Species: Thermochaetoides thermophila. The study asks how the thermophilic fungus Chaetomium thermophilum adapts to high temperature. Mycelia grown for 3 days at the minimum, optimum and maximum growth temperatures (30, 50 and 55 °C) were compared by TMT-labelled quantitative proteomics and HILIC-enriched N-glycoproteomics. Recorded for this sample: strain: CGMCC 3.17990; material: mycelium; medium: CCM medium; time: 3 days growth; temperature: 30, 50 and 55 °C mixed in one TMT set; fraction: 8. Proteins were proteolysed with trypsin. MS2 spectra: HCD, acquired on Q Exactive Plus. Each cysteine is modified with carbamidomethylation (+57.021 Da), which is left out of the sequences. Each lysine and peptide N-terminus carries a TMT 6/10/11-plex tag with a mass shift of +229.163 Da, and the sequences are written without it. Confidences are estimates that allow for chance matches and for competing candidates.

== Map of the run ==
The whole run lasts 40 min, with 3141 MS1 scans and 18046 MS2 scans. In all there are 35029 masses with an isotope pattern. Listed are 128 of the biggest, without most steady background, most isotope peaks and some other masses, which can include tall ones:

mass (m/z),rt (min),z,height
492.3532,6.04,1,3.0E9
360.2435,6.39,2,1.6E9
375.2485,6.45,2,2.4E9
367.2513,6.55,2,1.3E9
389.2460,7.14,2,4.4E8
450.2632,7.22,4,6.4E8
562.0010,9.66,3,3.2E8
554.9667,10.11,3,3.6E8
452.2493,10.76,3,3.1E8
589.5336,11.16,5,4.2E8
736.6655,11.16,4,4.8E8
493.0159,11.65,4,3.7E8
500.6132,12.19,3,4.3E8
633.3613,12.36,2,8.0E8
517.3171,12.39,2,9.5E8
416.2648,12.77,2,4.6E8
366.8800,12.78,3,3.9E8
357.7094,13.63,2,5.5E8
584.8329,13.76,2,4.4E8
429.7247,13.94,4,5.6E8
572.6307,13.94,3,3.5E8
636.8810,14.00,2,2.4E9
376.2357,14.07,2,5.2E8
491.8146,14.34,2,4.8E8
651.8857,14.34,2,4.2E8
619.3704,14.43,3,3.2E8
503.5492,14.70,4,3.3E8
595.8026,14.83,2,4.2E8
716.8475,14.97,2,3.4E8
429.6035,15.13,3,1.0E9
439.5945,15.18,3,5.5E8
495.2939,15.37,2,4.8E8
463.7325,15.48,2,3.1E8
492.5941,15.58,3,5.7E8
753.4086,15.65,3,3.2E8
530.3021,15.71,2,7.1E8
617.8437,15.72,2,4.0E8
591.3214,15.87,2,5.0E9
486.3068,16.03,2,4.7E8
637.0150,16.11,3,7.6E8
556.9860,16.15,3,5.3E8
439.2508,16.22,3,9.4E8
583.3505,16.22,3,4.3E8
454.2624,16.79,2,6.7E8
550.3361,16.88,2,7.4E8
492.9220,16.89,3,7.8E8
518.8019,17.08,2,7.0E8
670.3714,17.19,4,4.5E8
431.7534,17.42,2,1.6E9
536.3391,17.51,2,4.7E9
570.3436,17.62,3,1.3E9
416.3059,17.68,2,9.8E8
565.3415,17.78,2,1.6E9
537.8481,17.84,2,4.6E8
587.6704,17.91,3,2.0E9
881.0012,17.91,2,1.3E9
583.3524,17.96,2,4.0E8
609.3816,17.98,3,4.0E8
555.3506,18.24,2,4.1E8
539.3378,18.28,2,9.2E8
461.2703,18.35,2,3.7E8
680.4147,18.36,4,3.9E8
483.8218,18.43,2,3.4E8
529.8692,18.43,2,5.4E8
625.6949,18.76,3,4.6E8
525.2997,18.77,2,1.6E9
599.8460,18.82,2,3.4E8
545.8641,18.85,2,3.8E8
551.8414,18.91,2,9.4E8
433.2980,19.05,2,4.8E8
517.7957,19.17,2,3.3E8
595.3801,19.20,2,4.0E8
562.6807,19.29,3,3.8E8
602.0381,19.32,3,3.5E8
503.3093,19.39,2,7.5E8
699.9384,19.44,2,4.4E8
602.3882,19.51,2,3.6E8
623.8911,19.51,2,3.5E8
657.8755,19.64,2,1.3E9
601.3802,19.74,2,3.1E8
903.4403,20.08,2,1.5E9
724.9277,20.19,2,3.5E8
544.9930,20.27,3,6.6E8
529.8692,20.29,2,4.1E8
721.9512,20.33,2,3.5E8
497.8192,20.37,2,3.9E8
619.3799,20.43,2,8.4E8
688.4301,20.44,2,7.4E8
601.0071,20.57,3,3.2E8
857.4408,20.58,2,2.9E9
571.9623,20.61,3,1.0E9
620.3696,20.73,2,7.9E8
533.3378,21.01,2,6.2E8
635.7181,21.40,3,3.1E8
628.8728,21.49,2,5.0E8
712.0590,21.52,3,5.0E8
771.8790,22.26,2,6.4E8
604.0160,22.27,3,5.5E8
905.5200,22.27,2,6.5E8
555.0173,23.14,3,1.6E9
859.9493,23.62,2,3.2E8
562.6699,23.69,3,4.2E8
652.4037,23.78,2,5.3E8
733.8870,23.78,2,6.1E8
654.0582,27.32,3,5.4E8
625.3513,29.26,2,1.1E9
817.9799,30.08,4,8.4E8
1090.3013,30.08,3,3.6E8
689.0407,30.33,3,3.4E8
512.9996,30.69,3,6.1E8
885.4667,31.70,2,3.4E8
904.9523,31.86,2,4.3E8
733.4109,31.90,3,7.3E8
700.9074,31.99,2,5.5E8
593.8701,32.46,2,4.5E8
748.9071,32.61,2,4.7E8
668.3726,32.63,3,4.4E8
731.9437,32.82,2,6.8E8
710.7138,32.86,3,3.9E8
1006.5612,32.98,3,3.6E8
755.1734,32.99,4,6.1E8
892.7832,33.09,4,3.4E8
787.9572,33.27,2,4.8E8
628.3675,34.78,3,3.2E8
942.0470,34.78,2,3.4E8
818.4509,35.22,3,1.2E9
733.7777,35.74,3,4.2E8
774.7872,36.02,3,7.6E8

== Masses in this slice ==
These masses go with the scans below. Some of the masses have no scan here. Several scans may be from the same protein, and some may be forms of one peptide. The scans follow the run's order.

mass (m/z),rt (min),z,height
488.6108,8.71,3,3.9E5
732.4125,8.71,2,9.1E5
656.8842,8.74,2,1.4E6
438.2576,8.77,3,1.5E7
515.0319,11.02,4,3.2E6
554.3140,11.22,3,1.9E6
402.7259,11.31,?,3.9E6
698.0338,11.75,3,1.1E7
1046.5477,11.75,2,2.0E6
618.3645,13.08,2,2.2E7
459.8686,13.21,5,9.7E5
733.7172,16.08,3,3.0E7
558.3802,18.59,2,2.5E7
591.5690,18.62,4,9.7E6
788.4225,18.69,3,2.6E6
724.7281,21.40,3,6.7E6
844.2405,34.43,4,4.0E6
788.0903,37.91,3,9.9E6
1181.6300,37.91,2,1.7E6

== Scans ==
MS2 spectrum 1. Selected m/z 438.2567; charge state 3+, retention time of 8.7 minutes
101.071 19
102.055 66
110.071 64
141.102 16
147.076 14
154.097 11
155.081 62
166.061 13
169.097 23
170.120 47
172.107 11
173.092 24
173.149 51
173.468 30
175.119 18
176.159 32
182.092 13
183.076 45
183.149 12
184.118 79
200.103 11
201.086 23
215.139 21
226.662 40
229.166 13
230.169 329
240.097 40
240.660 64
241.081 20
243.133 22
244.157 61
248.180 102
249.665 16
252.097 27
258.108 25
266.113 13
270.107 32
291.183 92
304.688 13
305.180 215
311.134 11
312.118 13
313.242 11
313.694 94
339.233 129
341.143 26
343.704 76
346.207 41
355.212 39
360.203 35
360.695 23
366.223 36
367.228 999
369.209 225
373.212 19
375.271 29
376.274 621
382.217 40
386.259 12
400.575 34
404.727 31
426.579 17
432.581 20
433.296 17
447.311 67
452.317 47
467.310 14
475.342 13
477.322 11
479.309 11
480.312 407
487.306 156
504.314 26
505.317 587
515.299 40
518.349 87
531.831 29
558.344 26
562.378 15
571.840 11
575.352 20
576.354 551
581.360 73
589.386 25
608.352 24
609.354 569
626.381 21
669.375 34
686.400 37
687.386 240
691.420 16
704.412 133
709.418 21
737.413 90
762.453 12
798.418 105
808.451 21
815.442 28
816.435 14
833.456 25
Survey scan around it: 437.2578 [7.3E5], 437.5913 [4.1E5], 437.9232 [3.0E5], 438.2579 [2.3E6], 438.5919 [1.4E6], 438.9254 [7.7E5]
Proposed sequence: HLEQAEK
Conf.: confident
From: Cytochrome c oxidase assembly protein (CTHT_0013400, G0S1F4, Chaetomium thermophilum)
Peak identities:
  101.071 imm Q
  102.055 imm E
  110.071 imm H
  172.107 internal QA-CO
  173.092 internal AE-CO
  183.076 internal AE-H2O
  184.118 b1++
  200.103 internal QA
  201.086 internal AE
  215.139 internal LE-CO
  230.169 whole tag
  240.097 internal EQ-H2O
  240.660 b2++
  243.133 internal LE
  244.157 y2-H2O++
  258.108 internal EQ
  305.180 b3++
  339.233 a1
  343.704 y4-H2O++
  360.203 b4-H2O++
  360.695 b4-NH3++
  367.228 b1
  369.209 b4++
  376.274 y1
  404.727 b5++
  432.581 p-NH3+++
  452.317 a2
  480.312 b2
  487.306 y2-H2O
  505.317 y2
  558.344 y3-H2O
  576.354 y3
  581.360 a3
  609.354 b3
  686.400 y4-H2O
  687.386 y4-NH3
  704.412 y4
  709.418 a4
  737.413 b4
  808.451 b5
  815.442 y5-H2O
  816.435 y5-NH3
  833.456 y5

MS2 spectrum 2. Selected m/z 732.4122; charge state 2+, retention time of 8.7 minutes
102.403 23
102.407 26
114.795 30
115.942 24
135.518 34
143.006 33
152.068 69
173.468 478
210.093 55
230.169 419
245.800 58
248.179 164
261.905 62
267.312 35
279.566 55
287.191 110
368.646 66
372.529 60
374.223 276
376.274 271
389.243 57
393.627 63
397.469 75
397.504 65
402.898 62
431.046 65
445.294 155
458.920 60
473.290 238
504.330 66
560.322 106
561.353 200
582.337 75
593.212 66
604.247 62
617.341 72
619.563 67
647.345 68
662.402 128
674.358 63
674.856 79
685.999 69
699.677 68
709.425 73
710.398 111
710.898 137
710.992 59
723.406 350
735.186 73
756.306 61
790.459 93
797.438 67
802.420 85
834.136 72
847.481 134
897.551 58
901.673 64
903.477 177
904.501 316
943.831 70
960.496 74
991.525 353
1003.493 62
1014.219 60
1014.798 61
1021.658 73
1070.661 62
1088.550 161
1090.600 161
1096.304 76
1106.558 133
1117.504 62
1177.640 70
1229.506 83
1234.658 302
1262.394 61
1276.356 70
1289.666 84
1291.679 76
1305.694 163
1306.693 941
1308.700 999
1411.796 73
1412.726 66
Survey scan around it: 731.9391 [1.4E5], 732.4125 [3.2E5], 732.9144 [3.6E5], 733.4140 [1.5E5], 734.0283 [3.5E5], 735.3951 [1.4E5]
Proposed sequence: GSVSGGGATGGAK
Conf.: confident
From: Uncharacterized protein (CTHT_0000880, G0RYX1, Chaetomium thermophilum)
Peak identities:
  230.169 whole tag
  287.191 b1
  374.223 b2
  376.274 y1
  445.294 a3
  473.290 b3
  504.330 y3
  560.322 b4
  561.353 y4
  617.341 b5
  662.402 y5
  674.358 b6
  723.406 p-H2O++
  790.459 y7
  802.420 b8
  847.481 y8
  903.477 b9
  904.501 y9
  960.496 b10
  991.525 y10
  1088.550 b12
  1090.600 y11
  1177.640 y12

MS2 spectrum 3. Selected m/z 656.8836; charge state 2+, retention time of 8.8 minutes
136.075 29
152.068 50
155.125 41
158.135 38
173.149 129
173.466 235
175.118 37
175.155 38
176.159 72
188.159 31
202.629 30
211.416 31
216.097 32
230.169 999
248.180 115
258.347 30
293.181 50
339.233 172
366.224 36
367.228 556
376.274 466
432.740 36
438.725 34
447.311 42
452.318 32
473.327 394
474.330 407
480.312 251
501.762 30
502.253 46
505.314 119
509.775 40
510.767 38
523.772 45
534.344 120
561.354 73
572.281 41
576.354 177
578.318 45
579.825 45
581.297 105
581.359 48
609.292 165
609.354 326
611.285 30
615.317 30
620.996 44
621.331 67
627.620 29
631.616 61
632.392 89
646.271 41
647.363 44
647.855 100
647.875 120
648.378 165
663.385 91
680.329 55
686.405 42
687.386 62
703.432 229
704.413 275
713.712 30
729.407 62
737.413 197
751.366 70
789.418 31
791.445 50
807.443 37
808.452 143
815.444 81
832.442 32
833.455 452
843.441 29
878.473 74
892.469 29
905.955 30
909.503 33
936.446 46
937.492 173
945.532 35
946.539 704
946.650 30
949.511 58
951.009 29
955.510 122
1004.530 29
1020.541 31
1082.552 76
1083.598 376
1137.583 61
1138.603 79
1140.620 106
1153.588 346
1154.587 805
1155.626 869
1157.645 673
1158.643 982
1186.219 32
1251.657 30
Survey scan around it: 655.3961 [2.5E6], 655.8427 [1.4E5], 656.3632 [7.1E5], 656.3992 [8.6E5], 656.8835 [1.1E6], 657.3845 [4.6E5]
Same neutral mass as scan 1, in a different charge state and at about the same time. Shared peaks include scan 1's b3, b4, b5, y1, y2, y3, y4 and y5.
Proposed sequence: HLEQAEK
Conf.: confident
From: Cytochrome c oxidase assembly protein (CTHT_0013400, G0S1F4, Chaetomium thermophilum)
Peak identities:
  230.169 whole tag
  339.233 a1
  367.228 b1
  376.274 y1
  452.318 a2
  480.312 b2
  505.314 y2
  576.354 y3
  581.359 a3
  609.354 b3
  647.875 p-H2O++
  648.378 p-H2O++ M+1
  686.405 y4-H2O
  687.386 y4-NH3
  704.413 y4
  737.413 b4
  808.452 b5
  815.444 y5-H2O
  833.455 y5
  909.503 a6
  937.492 b6
  946.539 y6

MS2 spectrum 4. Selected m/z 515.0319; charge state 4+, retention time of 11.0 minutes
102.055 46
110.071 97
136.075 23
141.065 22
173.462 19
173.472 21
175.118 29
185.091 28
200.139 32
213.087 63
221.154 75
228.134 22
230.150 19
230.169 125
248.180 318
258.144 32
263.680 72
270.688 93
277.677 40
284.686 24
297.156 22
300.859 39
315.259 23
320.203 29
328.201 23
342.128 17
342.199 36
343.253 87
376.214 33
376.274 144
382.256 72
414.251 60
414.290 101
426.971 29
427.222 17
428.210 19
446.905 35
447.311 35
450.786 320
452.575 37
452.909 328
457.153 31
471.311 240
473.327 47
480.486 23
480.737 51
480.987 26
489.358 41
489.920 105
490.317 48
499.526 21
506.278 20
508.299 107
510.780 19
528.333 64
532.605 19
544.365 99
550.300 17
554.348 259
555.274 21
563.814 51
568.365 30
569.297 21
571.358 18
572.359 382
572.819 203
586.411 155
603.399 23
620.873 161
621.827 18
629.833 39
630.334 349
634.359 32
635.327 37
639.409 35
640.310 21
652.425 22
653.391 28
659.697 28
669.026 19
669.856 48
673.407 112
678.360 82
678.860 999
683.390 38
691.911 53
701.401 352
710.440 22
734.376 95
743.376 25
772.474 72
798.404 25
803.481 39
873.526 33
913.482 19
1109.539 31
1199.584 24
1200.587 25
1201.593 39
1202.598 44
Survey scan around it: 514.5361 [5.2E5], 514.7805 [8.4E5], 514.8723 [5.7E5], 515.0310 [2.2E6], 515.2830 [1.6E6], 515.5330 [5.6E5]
Proposed sequence: unassigned

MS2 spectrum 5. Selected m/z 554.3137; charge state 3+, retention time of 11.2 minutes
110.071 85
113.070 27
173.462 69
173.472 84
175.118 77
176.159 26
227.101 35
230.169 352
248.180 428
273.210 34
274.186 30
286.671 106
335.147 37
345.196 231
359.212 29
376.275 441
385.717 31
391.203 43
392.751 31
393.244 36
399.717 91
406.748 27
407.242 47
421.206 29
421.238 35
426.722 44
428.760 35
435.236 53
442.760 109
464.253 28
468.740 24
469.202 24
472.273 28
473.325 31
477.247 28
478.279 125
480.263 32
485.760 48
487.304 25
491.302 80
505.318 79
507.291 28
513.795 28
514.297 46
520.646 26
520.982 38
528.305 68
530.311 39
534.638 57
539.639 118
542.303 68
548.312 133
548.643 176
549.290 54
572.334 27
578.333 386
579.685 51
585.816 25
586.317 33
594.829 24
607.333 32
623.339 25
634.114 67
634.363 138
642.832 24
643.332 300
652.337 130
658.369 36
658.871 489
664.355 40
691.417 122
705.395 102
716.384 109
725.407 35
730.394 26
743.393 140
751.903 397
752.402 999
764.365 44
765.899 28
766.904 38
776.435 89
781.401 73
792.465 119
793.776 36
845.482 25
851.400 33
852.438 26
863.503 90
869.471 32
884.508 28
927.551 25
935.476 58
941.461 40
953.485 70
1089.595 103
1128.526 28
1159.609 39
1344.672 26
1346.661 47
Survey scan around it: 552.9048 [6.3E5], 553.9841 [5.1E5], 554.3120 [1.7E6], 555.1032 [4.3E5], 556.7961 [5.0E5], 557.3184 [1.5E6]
Proposed sequence: DARPEATISDK
Conf.: confident
From: Putative heat shock protein (CTHT_0008010, G0RZX9, Chaetomium thermophilum)
Peak identities:
  230.169 whole tag
  286.671 b3++
  345.196 b1
  376.275 y1
  391.203 b5-NH3++
  399.717 b5++
  426.722 b6-NH3++
  435.236 b6++
  477.247 b7-NH3++
  485.760 b7++
  491.302 y2
  542.303 b8++
  548.312 p-H2O+++
  548.643 p-H2O+++ M+1
  572.334 b3
  578.333 y3
  585.816 b9++
  586.317 b9++ M+1
  643.332 b10++
  658.871 y10++
  691.417 y4
  781.401 b5-NH3
  792.465 y5
  852.438 b6-NH3
  863.503 y6
  869.471 b6
  953.485 b7-NH3
  1089.595 y8

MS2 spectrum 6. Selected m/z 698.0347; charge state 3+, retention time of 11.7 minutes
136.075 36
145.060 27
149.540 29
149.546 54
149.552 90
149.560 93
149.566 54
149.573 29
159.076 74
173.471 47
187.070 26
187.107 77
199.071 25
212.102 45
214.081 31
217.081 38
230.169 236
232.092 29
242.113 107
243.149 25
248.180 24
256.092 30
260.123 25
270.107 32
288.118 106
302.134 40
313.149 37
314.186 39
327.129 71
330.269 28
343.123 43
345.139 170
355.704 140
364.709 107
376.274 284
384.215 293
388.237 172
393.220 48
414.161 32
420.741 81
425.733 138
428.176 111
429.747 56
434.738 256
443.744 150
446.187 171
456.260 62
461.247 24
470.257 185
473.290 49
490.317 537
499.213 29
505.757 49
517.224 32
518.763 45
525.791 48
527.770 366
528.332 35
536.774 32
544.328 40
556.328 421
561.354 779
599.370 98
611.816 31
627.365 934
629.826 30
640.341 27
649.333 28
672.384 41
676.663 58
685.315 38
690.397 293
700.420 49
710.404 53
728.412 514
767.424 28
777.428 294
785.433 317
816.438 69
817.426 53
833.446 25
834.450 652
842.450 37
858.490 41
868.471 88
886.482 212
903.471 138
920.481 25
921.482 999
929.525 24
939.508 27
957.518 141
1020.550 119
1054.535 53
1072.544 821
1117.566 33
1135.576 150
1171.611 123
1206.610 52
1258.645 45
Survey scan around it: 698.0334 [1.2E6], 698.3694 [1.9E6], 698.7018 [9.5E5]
Proposed sequence: GTPAATGTADVSGSEANK
Conf.: confident
From: Uncharacterized protein (CTHT_0000880, G0RYX1, Chaetomium thermophilum)
Peak identities:
  145.060 internal SG
  159.076 internal TG
  187.070 internal AD
  187.107 internal VS
  199.071 internal SE-H2O
  214.081 internal SGS-H2O
  217.081 internal SE
  230.169 whole tag
  232.092 internal SGS
  242.113 internal TGT-H2O
  260.123 internal TGT
  270.107 internal TAD-H2O
  288.118 internal TAD
  302.134 internal DVS
  345.139 internal GTAD
  376.274 y1
  388.237 b2
  461.247 y7++
  473.290 y2-NH3
  490.317 y2
  528.332 a4
  544.328 y3-NH3
  556.328 b4
  561.354 y3
  599.370 a5
  627.365 b5
  672.384 y4-H2O
  690.397 y4
  700.420 a6
  710.404 b6-H2O
  728.412 b6
  767.424 b7-H2O
  777.428 y5
  785.433 b7
  816.438 y6-H2O
  817.426 y6-NH3
  834.450 y6
  858.490 a8
  868.471 b8-H2O
  886.482 b8
  921.482 y7
  929.525 a9
  939.508 b9-H2O
  957.518 b9
  1020.550 y8
  1054.535 b10-H2O
  1072.544 b10
  1117.566 y9-H2O
  1135.576 y9
  1171.611 b11
  1206.610 y10
  1258.645 b12

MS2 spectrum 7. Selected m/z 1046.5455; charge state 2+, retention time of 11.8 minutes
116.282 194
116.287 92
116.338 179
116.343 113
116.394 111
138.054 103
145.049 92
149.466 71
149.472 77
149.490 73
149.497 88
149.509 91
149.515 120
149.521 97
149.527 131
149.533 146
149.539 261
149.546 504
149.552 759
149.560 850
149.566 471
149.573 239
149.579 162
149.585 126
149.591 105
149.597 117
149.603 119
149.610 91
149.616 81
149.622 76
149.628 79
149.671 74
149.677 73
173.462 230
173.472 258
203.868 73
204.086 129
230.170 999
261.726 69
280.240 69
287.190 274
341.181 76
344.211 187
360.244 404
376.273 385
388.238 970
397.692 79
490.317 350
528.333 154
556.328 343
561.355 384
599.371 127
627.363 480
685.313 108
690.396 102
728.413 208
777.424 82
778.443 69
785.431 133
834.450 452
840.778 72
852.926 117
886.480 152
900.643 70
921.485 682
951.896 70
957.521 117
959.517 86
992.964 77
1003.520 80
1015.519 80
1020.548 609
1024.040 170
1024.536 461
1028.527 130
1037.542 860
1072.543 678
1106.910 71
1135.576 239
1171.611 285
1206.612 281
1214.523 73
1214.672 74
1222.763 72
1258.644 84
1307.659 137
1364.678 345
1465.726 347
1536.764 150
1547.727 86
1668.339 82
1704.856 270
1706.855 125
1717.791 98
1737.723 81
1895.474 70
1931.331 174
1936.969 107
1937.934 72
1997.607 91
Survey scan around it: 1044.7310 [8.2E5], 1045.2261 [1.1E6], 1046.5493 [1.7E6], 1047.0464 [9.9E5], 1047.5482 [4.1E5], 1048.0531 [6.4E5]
Same neutral mass as scan 6, at another charge and at about the same time. Recurring here: scan 6's y3, y4, y5, y6, y7, y8, y9 and y10.
Proposed sequence: GTPAATGTADVSGSEANK
Conf.: confident
From: Uncharacterized protein (CTHT_0000880, G0RYX1, Chaetomium thermophilum)
Peak identities:
  230.170 whole tag
  287.190 b1
  341.181 internal TPAA
  360.244 a2
  376.273 y1
  388.238 b2
  490.317 y2
  528.333 a4
  556.328 b4
  561.355 y3
  599.371 a5
  627.363 b5
  690.396 y4
  728.413 b6
  777.424 y5
  785.431 b7
  834.450 y6
  852.926 y16++
  886.480 b8
  921.485 y7
  957.521 b9
  1003.520 y8-NH3
  1020.548 y8
  1037.542 p-H2O++
  1072.543 b10
  1135.576 y9
  1171.611 b11
  1206.612 y10
  1258.644 b12
  1307.659 y11
  1364.678 y12
  1465.726 y13
  1536.764 y14
  1704.856 y16

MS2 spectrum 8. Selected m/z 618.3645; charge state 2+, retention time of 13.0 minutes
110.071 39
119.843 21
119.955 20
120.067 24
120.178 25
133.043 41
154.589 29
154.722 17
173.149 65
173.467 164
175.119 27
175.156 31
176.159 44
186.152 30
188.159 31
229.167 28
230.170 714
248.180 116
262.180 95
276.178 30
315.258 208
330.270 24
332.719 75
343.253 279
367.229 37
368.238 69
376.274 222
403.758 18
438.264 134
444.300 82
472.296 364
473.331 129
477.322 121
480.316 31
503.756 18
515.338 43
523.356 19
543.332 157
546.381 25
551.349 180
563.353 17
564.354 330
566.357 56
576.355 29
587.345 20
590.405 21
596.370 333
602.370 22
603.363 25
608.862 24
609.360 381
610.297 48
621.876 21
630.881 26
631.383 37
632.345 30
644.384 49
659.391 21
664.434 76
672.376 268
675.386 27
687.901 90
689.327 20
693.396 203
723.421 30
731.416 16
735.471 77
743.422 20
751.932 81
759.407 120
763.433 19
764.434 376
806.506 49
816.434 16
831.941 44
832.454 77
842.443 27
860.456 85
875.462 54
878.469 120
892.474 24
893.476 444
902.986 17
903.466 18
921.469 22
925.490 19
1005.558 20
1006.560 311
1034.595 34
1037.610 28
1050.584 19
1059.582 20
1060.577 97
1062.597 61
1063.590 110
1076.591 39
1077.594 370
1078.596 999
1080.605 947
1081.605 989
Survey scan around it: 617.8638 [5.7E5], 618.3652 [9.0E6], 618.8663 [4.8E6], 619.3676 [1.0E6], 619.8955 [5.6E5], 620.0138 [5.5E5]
Proposed sequence: LEAESTK
Conf.: confident
From: Putative heat shock protein (CTHT_0008010, G0RZX9, Chaetomium thermophilum)
Peak identities:
  230.170 whole tag
  315.258 a1
  343.253 b1
  376.274 y1
  444.300 a2
  472.296 b2
  477.322 y2
  515.338 a3
  543.332 b3
  564.354 y3
  609.360 p-H2O++
  644.384 a4
  672.376 b4
  675.386 y4-H2O
  693.396 y4
  731.416 a5
  759.407 b5
  764.434 y5
  832.454 a6
  842.443 b6-H2O
  860.456 b6
  875.462 y6-H2O
  893.476 y6

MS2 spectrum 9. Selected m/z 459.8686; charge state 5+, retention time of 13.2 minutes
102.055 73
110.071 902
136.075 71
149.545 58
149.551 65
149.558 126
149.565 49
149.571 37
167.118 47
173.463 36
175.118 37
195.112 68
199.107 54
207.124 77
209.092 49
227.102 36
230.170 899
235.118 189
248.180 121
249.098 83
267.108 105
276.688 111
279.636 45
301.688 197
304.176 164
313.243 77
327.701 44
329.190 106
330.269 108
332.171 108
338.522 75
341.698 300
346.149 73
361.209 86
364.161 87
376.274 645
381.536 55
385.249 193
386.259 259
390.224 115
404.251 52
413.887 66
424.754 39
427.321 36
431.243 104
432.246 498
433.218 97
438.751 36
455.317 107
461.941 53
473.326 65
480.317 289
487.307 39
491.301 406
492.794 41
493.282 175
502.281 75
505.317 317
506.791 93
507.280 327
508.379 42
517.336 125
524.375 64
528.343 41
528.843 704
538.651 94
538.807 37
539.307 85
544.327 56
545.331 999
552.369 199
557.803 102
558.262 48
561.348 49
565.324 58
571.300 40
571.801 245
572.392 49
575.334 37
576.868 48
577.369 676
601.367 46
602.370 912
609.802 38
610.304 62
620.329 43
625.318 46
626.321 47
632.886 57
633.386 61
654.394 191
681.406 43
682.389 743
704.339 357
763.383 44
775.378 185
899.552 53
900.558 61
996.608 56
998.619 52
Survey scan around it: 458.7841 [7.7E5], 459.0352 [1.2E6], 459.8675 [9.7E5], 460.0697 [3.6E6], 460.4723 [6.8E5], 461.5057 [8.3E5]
Proposed sequence: MALHPPHEPPKPEK
Conf.: confident
From: Uncharacterized protein (CTHT_0000880, G0RYX1, Chaetomium thermophilum)
Peak identities:
  102.055 imm E
  110.071 imm H
  167.118 internal PP-CO
  195.112 internal PP
  199.107 internal EP-CO
  207.124 internal HP-CO
  209.092 internal EP-H2O
  227.102 internal EP
  230.170 whole tag
  235.118 internal HP
  249.098 internal HE-H2O
  267.108 internal HE
  301.688 y3++
  332.171 internal HPP
  338.522 b7+++
  341.698 b4++
  346.149 internal PHE-H2O
  361.209 b1
  364.161 internal PHE
  376.274 y1
  381.536 b8+++
  385.249 y6+++
  390.224 b5++
  404.251 a2
  413.887 b9+++
  427.321 internal PK-CO
  432.246 b2
  438.751 b6++
  455.317 internal PK
  480.317 y4++
  487.307 y2-H2O
  505.317 y2
  507.280 b7++
  517.336 a3
  528.843 y5++
  538.651 y10+++
  545.331 b3
  552.369 internal PPK
  558.262 internal PPHEP
  565.324 b11+++
  571.801 b8++
  577.369 y6++
  602.370 y3
  620.329 b9++
  632.886 y7-H2O++
  633.386 y7-H2O++ M+1
  654.394 a4
  682.389 b4

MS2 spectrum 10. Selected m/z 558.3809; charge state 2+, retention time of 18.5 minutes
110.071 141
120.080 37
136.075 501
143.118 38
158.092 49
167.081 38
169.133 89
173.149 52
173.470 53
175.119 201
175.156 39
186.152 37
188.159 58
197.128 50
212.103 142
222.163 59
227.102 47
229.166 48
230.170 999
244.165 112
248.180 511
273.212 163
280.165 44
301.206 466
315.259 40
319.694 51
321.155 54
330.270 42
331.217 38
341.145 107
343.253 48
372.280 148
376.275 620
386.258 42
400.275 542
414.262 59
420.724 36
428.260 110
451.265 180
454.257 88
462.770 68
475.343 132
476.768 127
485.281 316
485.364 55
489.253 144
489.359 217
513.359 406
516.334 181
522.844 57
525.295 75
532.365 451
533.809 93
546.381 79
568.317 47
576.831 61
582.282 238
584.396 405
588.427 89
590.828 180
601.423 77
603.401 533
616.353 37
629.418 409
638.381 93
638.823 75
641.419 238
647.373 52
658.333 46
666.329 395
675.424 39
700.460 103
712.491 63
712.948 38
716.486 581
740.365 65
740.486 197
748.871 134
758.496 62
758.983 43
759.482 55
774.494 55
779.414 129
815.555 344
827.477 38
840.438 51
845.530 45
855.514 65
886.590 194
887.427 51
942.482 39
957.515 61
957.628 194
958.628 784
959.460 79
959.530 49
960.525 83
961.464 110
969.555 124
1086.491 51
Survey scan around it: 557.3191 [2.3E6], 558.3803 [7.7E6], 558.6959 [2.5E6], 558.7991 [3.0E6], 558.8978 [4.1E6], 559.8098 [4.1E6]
Proposed sequence: AVLAGVK
Conf.: confident
From: Uncharacterized protein (CTHT_0000880, G0RYX1, Chaetomium thermophilum)
Peak identities:
  230.170 whole tag
  273.212 a1
  301.206 b1
  372.280 a2
  376.275 y1
  400.275 b2
  475.343 y2
  485.364 a3
  513.359 b3
  532.365 y3
  584.396 b4
  603.401 y4
  641.419 b5
  712.491 a6
  716.486 y5
  740.486 b6
  815.555 y6

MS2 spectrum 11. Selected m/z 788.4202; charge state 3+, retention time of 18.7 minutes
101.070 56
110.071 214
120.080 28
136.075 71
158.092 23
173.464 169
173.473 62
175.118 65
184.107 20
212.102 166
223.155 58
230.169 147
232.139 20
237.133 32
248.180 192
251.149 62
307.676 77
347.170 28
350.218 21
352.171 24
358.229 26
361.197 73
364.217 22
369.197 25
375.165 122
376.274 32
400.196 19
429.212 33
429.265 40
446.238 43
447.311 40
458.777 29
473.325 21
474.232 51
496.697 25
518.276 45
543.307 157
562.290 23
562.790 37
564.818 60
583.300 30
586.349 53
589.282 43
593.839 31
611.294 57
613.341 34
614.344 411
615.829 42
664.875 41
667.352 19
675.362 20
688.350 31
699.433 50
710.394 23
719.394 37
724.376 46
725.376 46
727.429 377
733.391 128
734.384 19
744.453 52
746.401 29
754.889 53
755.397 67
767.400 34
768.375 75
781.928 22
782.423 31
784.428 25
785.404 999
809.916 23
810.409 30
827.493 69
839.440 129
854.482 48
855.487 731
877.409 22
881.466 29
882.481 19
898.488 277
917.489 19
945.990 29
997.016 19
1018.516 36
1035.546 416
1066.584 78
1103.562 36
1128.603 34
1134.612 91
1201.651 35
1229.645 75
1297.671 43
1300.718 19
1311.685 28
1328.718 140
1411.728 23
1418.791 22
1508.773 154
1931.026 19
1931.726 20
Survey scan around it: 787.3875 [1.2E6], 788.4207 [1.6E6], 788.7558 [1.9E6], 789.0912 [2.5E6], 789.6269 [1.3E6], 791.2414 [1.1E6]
Proposed sequence: GAANALQPNYVHLPVGYHGR
Conf.: confident
From: Fumarylacetoacetase (CTHT_0044780, G0S971, Chaetomium thermophilum)
Peak identities:
  101.070 imm Q
  110.071 imm H
  136.075 imm Y
  158.092 y1-NH3
  175.118 y1
  184.107 internal PN-CO
  212.102 internal PN
  223.155 internal HL-CO
  230.169 whole tag
  232.139 y2
  237.133 internal VH
  251.149 internal HL
  350.218 internal VHL
  352.171 y3-NH3
  358.229 b2
  369.197 y3
  375.165 internal PNY
  400.196 internal YVH
  429.265 b3
  474.232 internal PNYV
  518.276 y9++
  543.307 b4
  586.349 a5
  589.282 y5
  611.294 internal PNYVH
  614.344 b5
  688.350 y6
  699.433 a6
  724.376 internal PNYVHL
  727.429 b6
  733.391 b12++
  754.889 y13++
  755.397 y13++ M+1
  768.375 y7-NH3
  782.423 p-H2O+++
  785.404 y7
  810.409 y14-NH3++
  827.493 a7
  855.487 b7
  881.466 y8-NH3
  898.488 y8
  1018.516 y9-NH3
  1035.546 y9
  1066.584 b9
  1134.612 y10
  1201.651 a10
  1229.645 b10
  1297.671 y11
  1300.718 a11
  1311.685 b11-NH3
  1328.718 b11
  1411.728 y12
  1508.773 y13

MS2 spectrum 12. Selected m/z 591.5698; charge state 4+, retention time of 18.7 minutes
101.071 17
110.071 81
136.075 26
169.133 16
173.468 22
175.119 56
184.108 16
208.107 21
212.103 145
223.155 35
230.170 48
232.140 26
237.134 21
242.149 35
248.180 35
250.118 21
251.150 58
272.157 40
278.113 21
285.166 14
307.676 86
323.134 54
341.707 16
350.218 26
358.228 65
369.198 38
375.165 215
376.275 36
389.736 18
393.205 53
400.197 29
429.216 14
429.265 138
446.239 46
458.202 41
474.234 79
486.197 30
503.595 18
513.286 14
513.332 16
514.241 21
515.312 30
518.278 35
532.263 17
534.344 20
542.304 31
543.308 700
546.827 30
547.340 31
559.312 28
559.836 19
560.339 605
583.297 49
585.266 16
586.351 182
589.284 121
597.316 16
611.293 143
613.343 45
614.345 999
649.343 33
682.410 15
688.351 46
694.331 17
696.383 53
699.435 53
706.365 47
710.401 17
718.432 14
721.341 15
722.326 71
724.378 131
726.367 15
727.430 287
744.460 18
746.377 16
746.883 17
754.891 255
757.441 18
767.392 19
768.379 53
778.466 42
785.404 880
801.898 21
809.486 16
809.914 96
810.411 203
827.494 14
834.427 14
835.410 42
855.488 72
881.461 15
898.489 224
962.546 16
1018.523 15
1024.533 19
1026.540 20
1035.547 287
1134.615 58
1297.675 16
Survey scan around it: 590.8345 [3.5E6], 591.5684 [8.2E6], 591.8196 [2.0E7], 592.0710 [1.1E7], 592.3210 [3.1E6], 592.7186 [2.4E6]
The same neutral mass as scan 11, in a different charge state and at about the same time. Recurring here: scan 11's y6, y7, y8, y9, y9++, y10, y11 and y13++.
Proposed sequence: GAANALQPNYVHLPVGYHGR
Conf.: confident
From: Fumarylacetoacetase (CTHT_0044780, G0S971, Chaetomium thermophilum)
Peak identities:
  101.071 imm Q
  110.071 imm H
  136.075 imm Y
  175.119 y1
  184.108 internal PN-CO
  212.103 internal PN
  223.155 internal HL-CO
  230.170 whole tag
  232.140 y2
  237.134 internal VH
  242.149 internal LQ
  250.118 internal NY-CO
  251.150 internal HL
  278.113 internal NY
  350.218 internal VHL
  358.228 b2
  369.198 y3
  375.165 internal PNY
  393.205 y7++
  400.197 internal YVH
  429.265 b3
  474.234 internal PNYV
  503.595 y13+++
  514.241 internal NYVH
  515.312 a4
  518.278 y9++
  532.263 y4
  543.308 b4
  586.351 a5
  589.284 y5
  597.316 b5-NH3
  611.293 internal PNYVH
  614.345 b5
  649.343 y11++
  688.351 y6
  699.435 a6
  706.365 y12++
  710.401 b6-NH3
  724.378 b12-H2O++
  727.430 b6
  746.377 y13-NH3++
  746.883 y13-NH3++ M+1
  754.891 y13++
  768.379 y7-NH3
  785.404 y7
  810.411 y14-NH3++
  827.494 a7
  855.488 b7
  881.461 y8-NH3
  898.489 y8
  1018.523 y9-NH3
  1035.547 y9
  1134.615 y10
  1297.675 y11

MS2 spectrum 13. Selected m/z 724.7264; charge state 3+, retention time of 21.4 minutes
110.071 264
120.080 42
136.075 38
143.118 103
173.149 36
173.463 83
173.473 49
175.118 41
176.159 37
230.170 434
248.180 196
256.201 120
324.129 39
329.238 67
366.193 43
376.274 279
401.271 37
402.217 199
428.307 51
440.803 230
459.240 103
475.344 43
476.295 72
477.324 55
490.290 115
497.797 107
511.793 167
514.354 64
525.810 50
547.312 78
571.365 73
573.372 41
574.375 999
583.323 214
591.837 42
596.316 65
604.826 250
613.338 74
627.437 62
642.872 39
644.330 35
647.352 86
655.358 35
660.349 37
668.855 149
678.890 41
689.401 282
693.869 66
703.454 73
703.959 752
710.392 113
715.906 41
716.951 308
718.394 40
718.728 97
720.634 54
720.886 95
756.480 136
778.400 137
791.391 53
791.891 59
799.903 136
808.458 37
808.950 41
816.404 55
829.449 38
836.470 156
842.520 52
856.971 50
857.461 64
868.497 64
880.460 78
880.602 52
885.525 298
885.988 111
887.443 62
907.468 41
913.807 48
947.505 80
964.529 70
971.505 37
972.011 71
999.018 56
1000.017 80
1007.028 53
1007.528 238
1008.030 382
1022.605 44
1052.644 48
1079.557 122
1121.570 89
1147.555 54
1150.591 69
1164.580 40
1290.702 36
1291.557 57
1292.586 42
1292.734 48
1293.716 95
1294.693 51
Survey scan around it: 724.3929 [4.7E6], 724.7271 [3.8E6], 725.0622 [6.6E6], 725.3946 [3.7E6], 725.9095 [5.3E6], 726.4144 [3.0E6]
Proposed sequence: GDGPPYATMGDFKK selected as M+1
Conf.: leaning
From: Uncharacterized protein (CTHT_0000880, G0RYX1, Chaetomium thermophilum), if the peptide is right
Peak identities:
  120.080 imm F
  136.075 imm Y
  230.170 whole tag
  376.274 y1
  402.217 b2
  440.803 y3++
  459.240 b3
  642.872 y7++
  718.394 p-H2O+++
  718.728 p-NH3+++
  816.404 b6
  856.971 y11++
  880.602 y3
  887.443 b7
  1052.644 y5

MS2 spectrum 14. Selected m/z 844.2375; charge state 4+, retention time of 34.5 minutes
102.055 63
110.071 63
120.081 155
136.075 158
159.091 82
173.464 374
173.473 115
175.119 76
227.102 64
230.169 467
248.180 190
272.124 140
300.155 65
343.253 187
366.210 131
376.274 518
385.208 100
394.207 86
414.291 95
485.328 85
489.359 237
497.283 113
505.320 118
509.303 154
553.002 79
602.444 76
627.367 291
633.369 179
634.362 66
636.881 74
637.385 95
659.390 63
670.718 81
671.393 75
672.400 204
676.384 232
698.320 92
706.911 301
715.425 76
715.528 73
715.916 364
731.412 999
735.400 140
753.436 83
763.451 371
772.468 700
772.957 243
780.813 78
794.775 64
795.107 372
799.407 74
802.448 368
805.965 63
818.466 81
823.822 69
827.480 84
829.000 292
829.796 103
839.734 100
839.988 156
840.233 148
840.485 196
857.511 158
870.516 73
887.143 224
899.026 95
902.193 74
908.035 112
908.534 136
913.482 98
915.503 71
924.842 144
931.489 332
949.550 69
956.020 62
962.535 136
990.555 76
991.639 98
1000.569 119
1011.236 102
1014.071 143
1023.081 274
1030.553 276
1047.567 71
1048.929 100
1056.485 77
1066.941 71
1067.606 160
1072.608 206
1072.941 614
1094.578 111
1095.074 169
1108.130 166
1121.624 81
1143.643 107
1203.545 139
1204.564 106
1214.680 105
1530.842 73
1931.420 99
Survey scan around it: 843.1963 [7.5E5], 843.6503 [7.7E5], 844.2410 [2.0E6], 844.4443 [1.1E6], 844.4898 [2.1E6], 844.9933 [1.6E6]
Proposed sequence: LAAGEYSNIKEFEKDFELIIK
Conf.: fairly confident
From: Uncharacterized protein (CTHT_0000880, G0RYX1, Chaetomium thermophilum)
Peak identities:
  102.055 imm E
  120.081 imm F
  136.075 imm Y
  230.169 whole tag
  343.253 b1
  376.274 y1
  414.291 b2
  485.328 b3
  489.359 y2
  602.444 y3
  671.393 b5
  715.528 y4
  753.436 b10++
  795.107 b15+++
  839.734 p-H2O++++
  839.988 p-NH3++++
  840.233 p-NH3++++ M+1
  840.485 p-NH3++++ M+2
  870.516 y10++
  887.143 b17+++
  924.842 b18+++
  956.020 b13++
  962.535 b19+++
  991.639 y6
  1011.236 y20+++

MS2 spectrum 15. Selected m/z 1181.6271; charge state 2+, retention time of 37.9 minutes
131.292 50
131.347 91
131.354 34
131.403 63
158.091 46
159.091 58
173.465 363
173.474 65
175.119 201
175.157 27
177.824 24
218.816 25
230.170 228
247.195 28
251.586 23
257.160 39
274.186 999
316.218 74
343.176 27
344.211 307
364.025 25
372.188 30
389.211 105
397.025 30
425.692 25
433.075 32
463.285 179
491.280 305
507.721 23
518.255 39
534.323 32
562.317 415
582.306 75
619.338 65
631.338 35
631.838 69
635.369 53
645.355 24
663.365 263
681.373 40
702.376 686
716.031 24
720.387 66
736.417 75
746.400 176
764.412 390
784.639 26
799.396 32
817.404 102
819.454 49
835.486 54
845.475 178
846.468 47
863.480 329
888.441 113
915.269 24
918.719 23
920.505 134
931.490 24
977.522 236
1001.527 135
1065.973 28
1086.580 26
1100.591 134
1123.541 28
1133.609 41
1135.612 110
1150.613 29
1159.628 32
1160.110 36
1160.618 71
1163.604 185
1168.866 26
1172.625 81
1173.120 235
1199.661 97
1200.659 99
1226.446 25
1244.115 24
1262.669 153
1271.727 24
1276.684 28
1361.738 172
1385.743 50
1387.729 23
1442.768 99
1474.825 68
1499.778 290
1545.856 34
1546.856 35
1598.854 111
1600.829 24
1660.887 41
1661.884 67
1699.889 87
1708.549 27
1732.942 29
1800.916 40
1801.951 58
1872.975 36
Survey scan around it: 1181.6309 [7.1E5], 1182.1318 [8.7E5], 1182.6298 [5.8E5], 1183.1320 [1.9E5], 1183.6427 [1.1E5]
Proposed sequence: NFATTVGGWVVLADALEDVR
Conf.: confident
From: Fumarylacetoacetase (CTHT_0044780, G0S971, Chaetomium thermophilum)
Peak identities:
  158.091 y1-NH3
  159.091 imm W
  175.119 y1
  230.170 whole tag
  257.160 y2-NH3
  274.186 y2
  316.218 a1
  343.176 internal GWV
  344.211 b1
  372.188 y3-NH3
  389.211 y3
  463.285 a2
  491.280 b2
  518.255 y4
  534.323 a3
  562.317 b3
  631.338 y5
  635.369 a4
  645.355 b4-H2O
  663.365 b4
  702.376 y6
  736.417 a5
  746.400 b5-H2O
  764.412 b5
  799.396 y7-H2O
  817.404 y7
  835.486 a6
  845.475 b6-H2O
  863.480 b6
  888.441 y8
  920.505 b7
  977.522 b8
  1001.527 y9
  1100.591 y10
  1135.612 a9
  1163.604 b9
  1172.625 p-H2O++
  1173.120 p-NH3++
  1199.661 y11
  1200.659 y11 M+1
  1262.669 b10
  1361.738 b11
  1385.743 y12
  1442.768 y13
  1474.825 b12
  1499.778 y14
  1545.856 b13
  1546.856 b13 M+1
  1598.854 y15
  1660.887 b14
  1661.884 b14 M+1
  1699.889 y16

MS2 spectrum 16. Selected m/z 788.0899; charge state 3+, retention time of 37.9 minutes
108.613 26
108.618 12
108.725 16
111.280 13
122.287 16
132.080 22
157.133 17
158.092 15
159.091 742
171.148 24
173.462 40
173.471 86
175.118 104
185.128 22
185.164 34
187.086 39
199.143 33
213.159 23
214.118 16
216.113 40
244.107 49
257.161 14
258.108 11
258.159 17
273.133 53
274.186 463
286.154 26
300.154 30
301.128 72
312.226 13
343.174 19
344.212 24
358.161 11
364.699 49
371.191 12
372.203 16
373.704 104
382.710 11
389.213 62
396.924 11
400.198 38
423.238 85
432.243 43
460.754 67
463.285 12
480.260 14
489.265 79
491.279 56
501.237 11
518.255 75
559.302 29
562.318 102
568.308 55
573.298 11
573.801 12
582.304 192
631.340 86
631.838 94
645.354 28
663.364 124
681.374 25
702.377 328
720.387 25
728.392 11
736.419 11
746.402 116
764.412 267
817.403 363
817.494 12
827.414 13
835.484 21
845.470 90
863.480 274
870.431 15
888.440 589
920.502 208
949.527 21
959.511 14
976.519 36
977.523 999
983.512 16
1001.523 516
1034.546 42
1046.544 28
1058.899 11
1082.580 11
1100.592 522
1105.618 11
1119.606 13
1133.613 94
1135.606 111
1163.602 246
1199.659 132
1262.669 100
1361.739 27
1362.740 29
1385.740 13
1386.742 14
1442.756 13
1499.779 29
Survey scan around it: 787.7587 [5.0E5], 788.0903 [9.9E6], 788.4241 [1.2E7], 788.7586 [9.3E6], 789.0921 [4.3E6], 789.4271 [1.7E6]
Same neutral mass as scan 15, in a different charge state and at about the same time. Recurring here: that scan's y7, y8, y9, y10, y11, y12, y13 and y14.
Proposed sequence: NFATTVGGWVVLADALEDVR
Conf.: confident
From: Fumarylacetoacetase (CTHT_0044780, G0S971, Chaetomium thermophilum)
Peak identities:
  157.133 internal LA-CO
  158.092 y1-NH3
  159.091 imm W
  171.148 internal VV-CO
  175.118 y1
  185.128 internal LA
  185.164 internal VL-CO
  199.143 internal VV
  213.159 internal VL
  214.118 internal VGG
  216.113 internal GW-CO
  244.107 internal GW
  257.161 y2-NH3
  258.108 internal ADA
  258.159 internal WV-CO
  274.186 y2
  286.154 internal WV
  300.154 internal LAD
  301.128 internal GGW
  312.226 internal VVL
  343.174 internal GWV
  344.212 b1
  358.161 internal LED
  371.191 internal LADA
  389.213 y3
  400.198 y7-H2O++
  463.285 a2
  491.279 b2
  518.255 y4
  562.318 b3
  631.340 y5
  645.354 b4-H2O
  663.364 b4
  702.377 y6
  736.419 a5
  746.402 b5-H2O
  764.412 b5
  817.403 y7
  835.484 a6
  845.470 b6-H2O
  863.480 b6
  870.431 y8-H2O
  888.440 y8
  920.502 b7
  949.527 a8
  959.511 b8-H2O
  977.523 b8
  983.512 y9-H2O
  1001.523 y9
  1082.580 y10-H2O
  1100.592 y10
  1135.606 a9
  1163.602 b9
  1199.659 y11
  1262.669 b10
  1361.739 b11
  1362.740 b11 M+1
  1385.740 y12
  1386.742 y12 M+1
  1442.756 y13
  1499.779 y14

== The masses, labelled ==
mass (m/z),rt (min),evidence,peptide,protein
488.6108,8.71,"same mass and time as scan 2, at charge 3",GSVSGGGATGGAK,Uncharacterized protein (G0RYX1)
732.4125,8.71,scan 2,GSVSGGGATGGAK,Uncharacterized protein (G0RYX1)
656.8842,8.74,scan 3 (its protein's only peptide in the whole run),HLEQAEK,Cytochrome c oxidase assembly protein (G0S1F4) (rests on one peptide)
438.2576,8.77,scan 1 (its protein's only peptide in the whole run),HLEQAEK,Cytochrome c oxidase assembly protein (G0S1F4) (rests on one peptide)
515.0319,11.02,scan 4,unlabelled,-
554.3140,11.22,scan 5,DARPEATISDK,Putative heat shock protein (G0RZX9)
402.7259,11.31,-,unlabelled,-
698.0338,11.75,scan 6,GTPAATGTADVSGSEANK,Uncharacterized protein (G0RYX1)
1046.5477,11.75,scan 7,GTPAATGTADVSGSEANK,Uncharacterized protein (G0RYX1)
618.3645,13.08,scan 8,LEAESTK,Putative heat shock protein (G0RZX9)
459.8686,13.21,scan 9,MALHPPHEPPKPEK,Uncharacterized protein (G0RYX1)
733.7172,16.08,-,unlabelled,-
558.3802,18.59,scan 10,AVLAGVK,Uncharacterized protein (G0RYX1)
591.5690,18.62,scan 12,GAANALQPNYVHLPVGYHGR,Fumarylacetoacetase (G0S971)
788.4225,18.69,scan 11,GAANALQPNYVHLPVGYHGR,Fumarylacetoacetase (G0S971)
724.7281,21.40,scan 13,GDGPPYATMGDFKK selected as M+1 (uncertain),"Uncharacterized protein (G0RYX1), if the peptide is right"
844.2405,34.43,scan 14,LAAGEYSNIKEFEKDFELIIK,Uncharacterized protein (G0RYX1)
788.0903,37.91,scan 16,NFATTVGGWVVLADALEDVR,Fumarylacetoacetase (G0S971)
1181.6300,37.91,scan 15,NFATTVGGWVVLADALEDVR,Fumarylacetoacetase (G0S971)

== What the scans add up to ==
- Scans 2, 6, 7, 9, 10 and 14: 5 peptides of Uncharacterized protein (CTHT_0000880, G0RYX1, Chaetomium thermophilum). These scans cover residues 180-197, 288-294, 383-396, 532-552 and 707-719 of its 887 residues. Scan 13 may belong here too.
- Scans 5 and 8: 2 peptides of Putative heat shock protein (CTHT_0008010, G0RZX9, Chaetomium thermophilum). These scans cover residues 195-205 and 279-285 of its 578 residues.
- Scans 11, 12, 15 and 16: 2 peptides of Fumarylacetoacetase (CTHT_0044780, G0S971, Chaetomium thermophilum). These scans cover residues 158-177 and 270-289 of its 440 residues.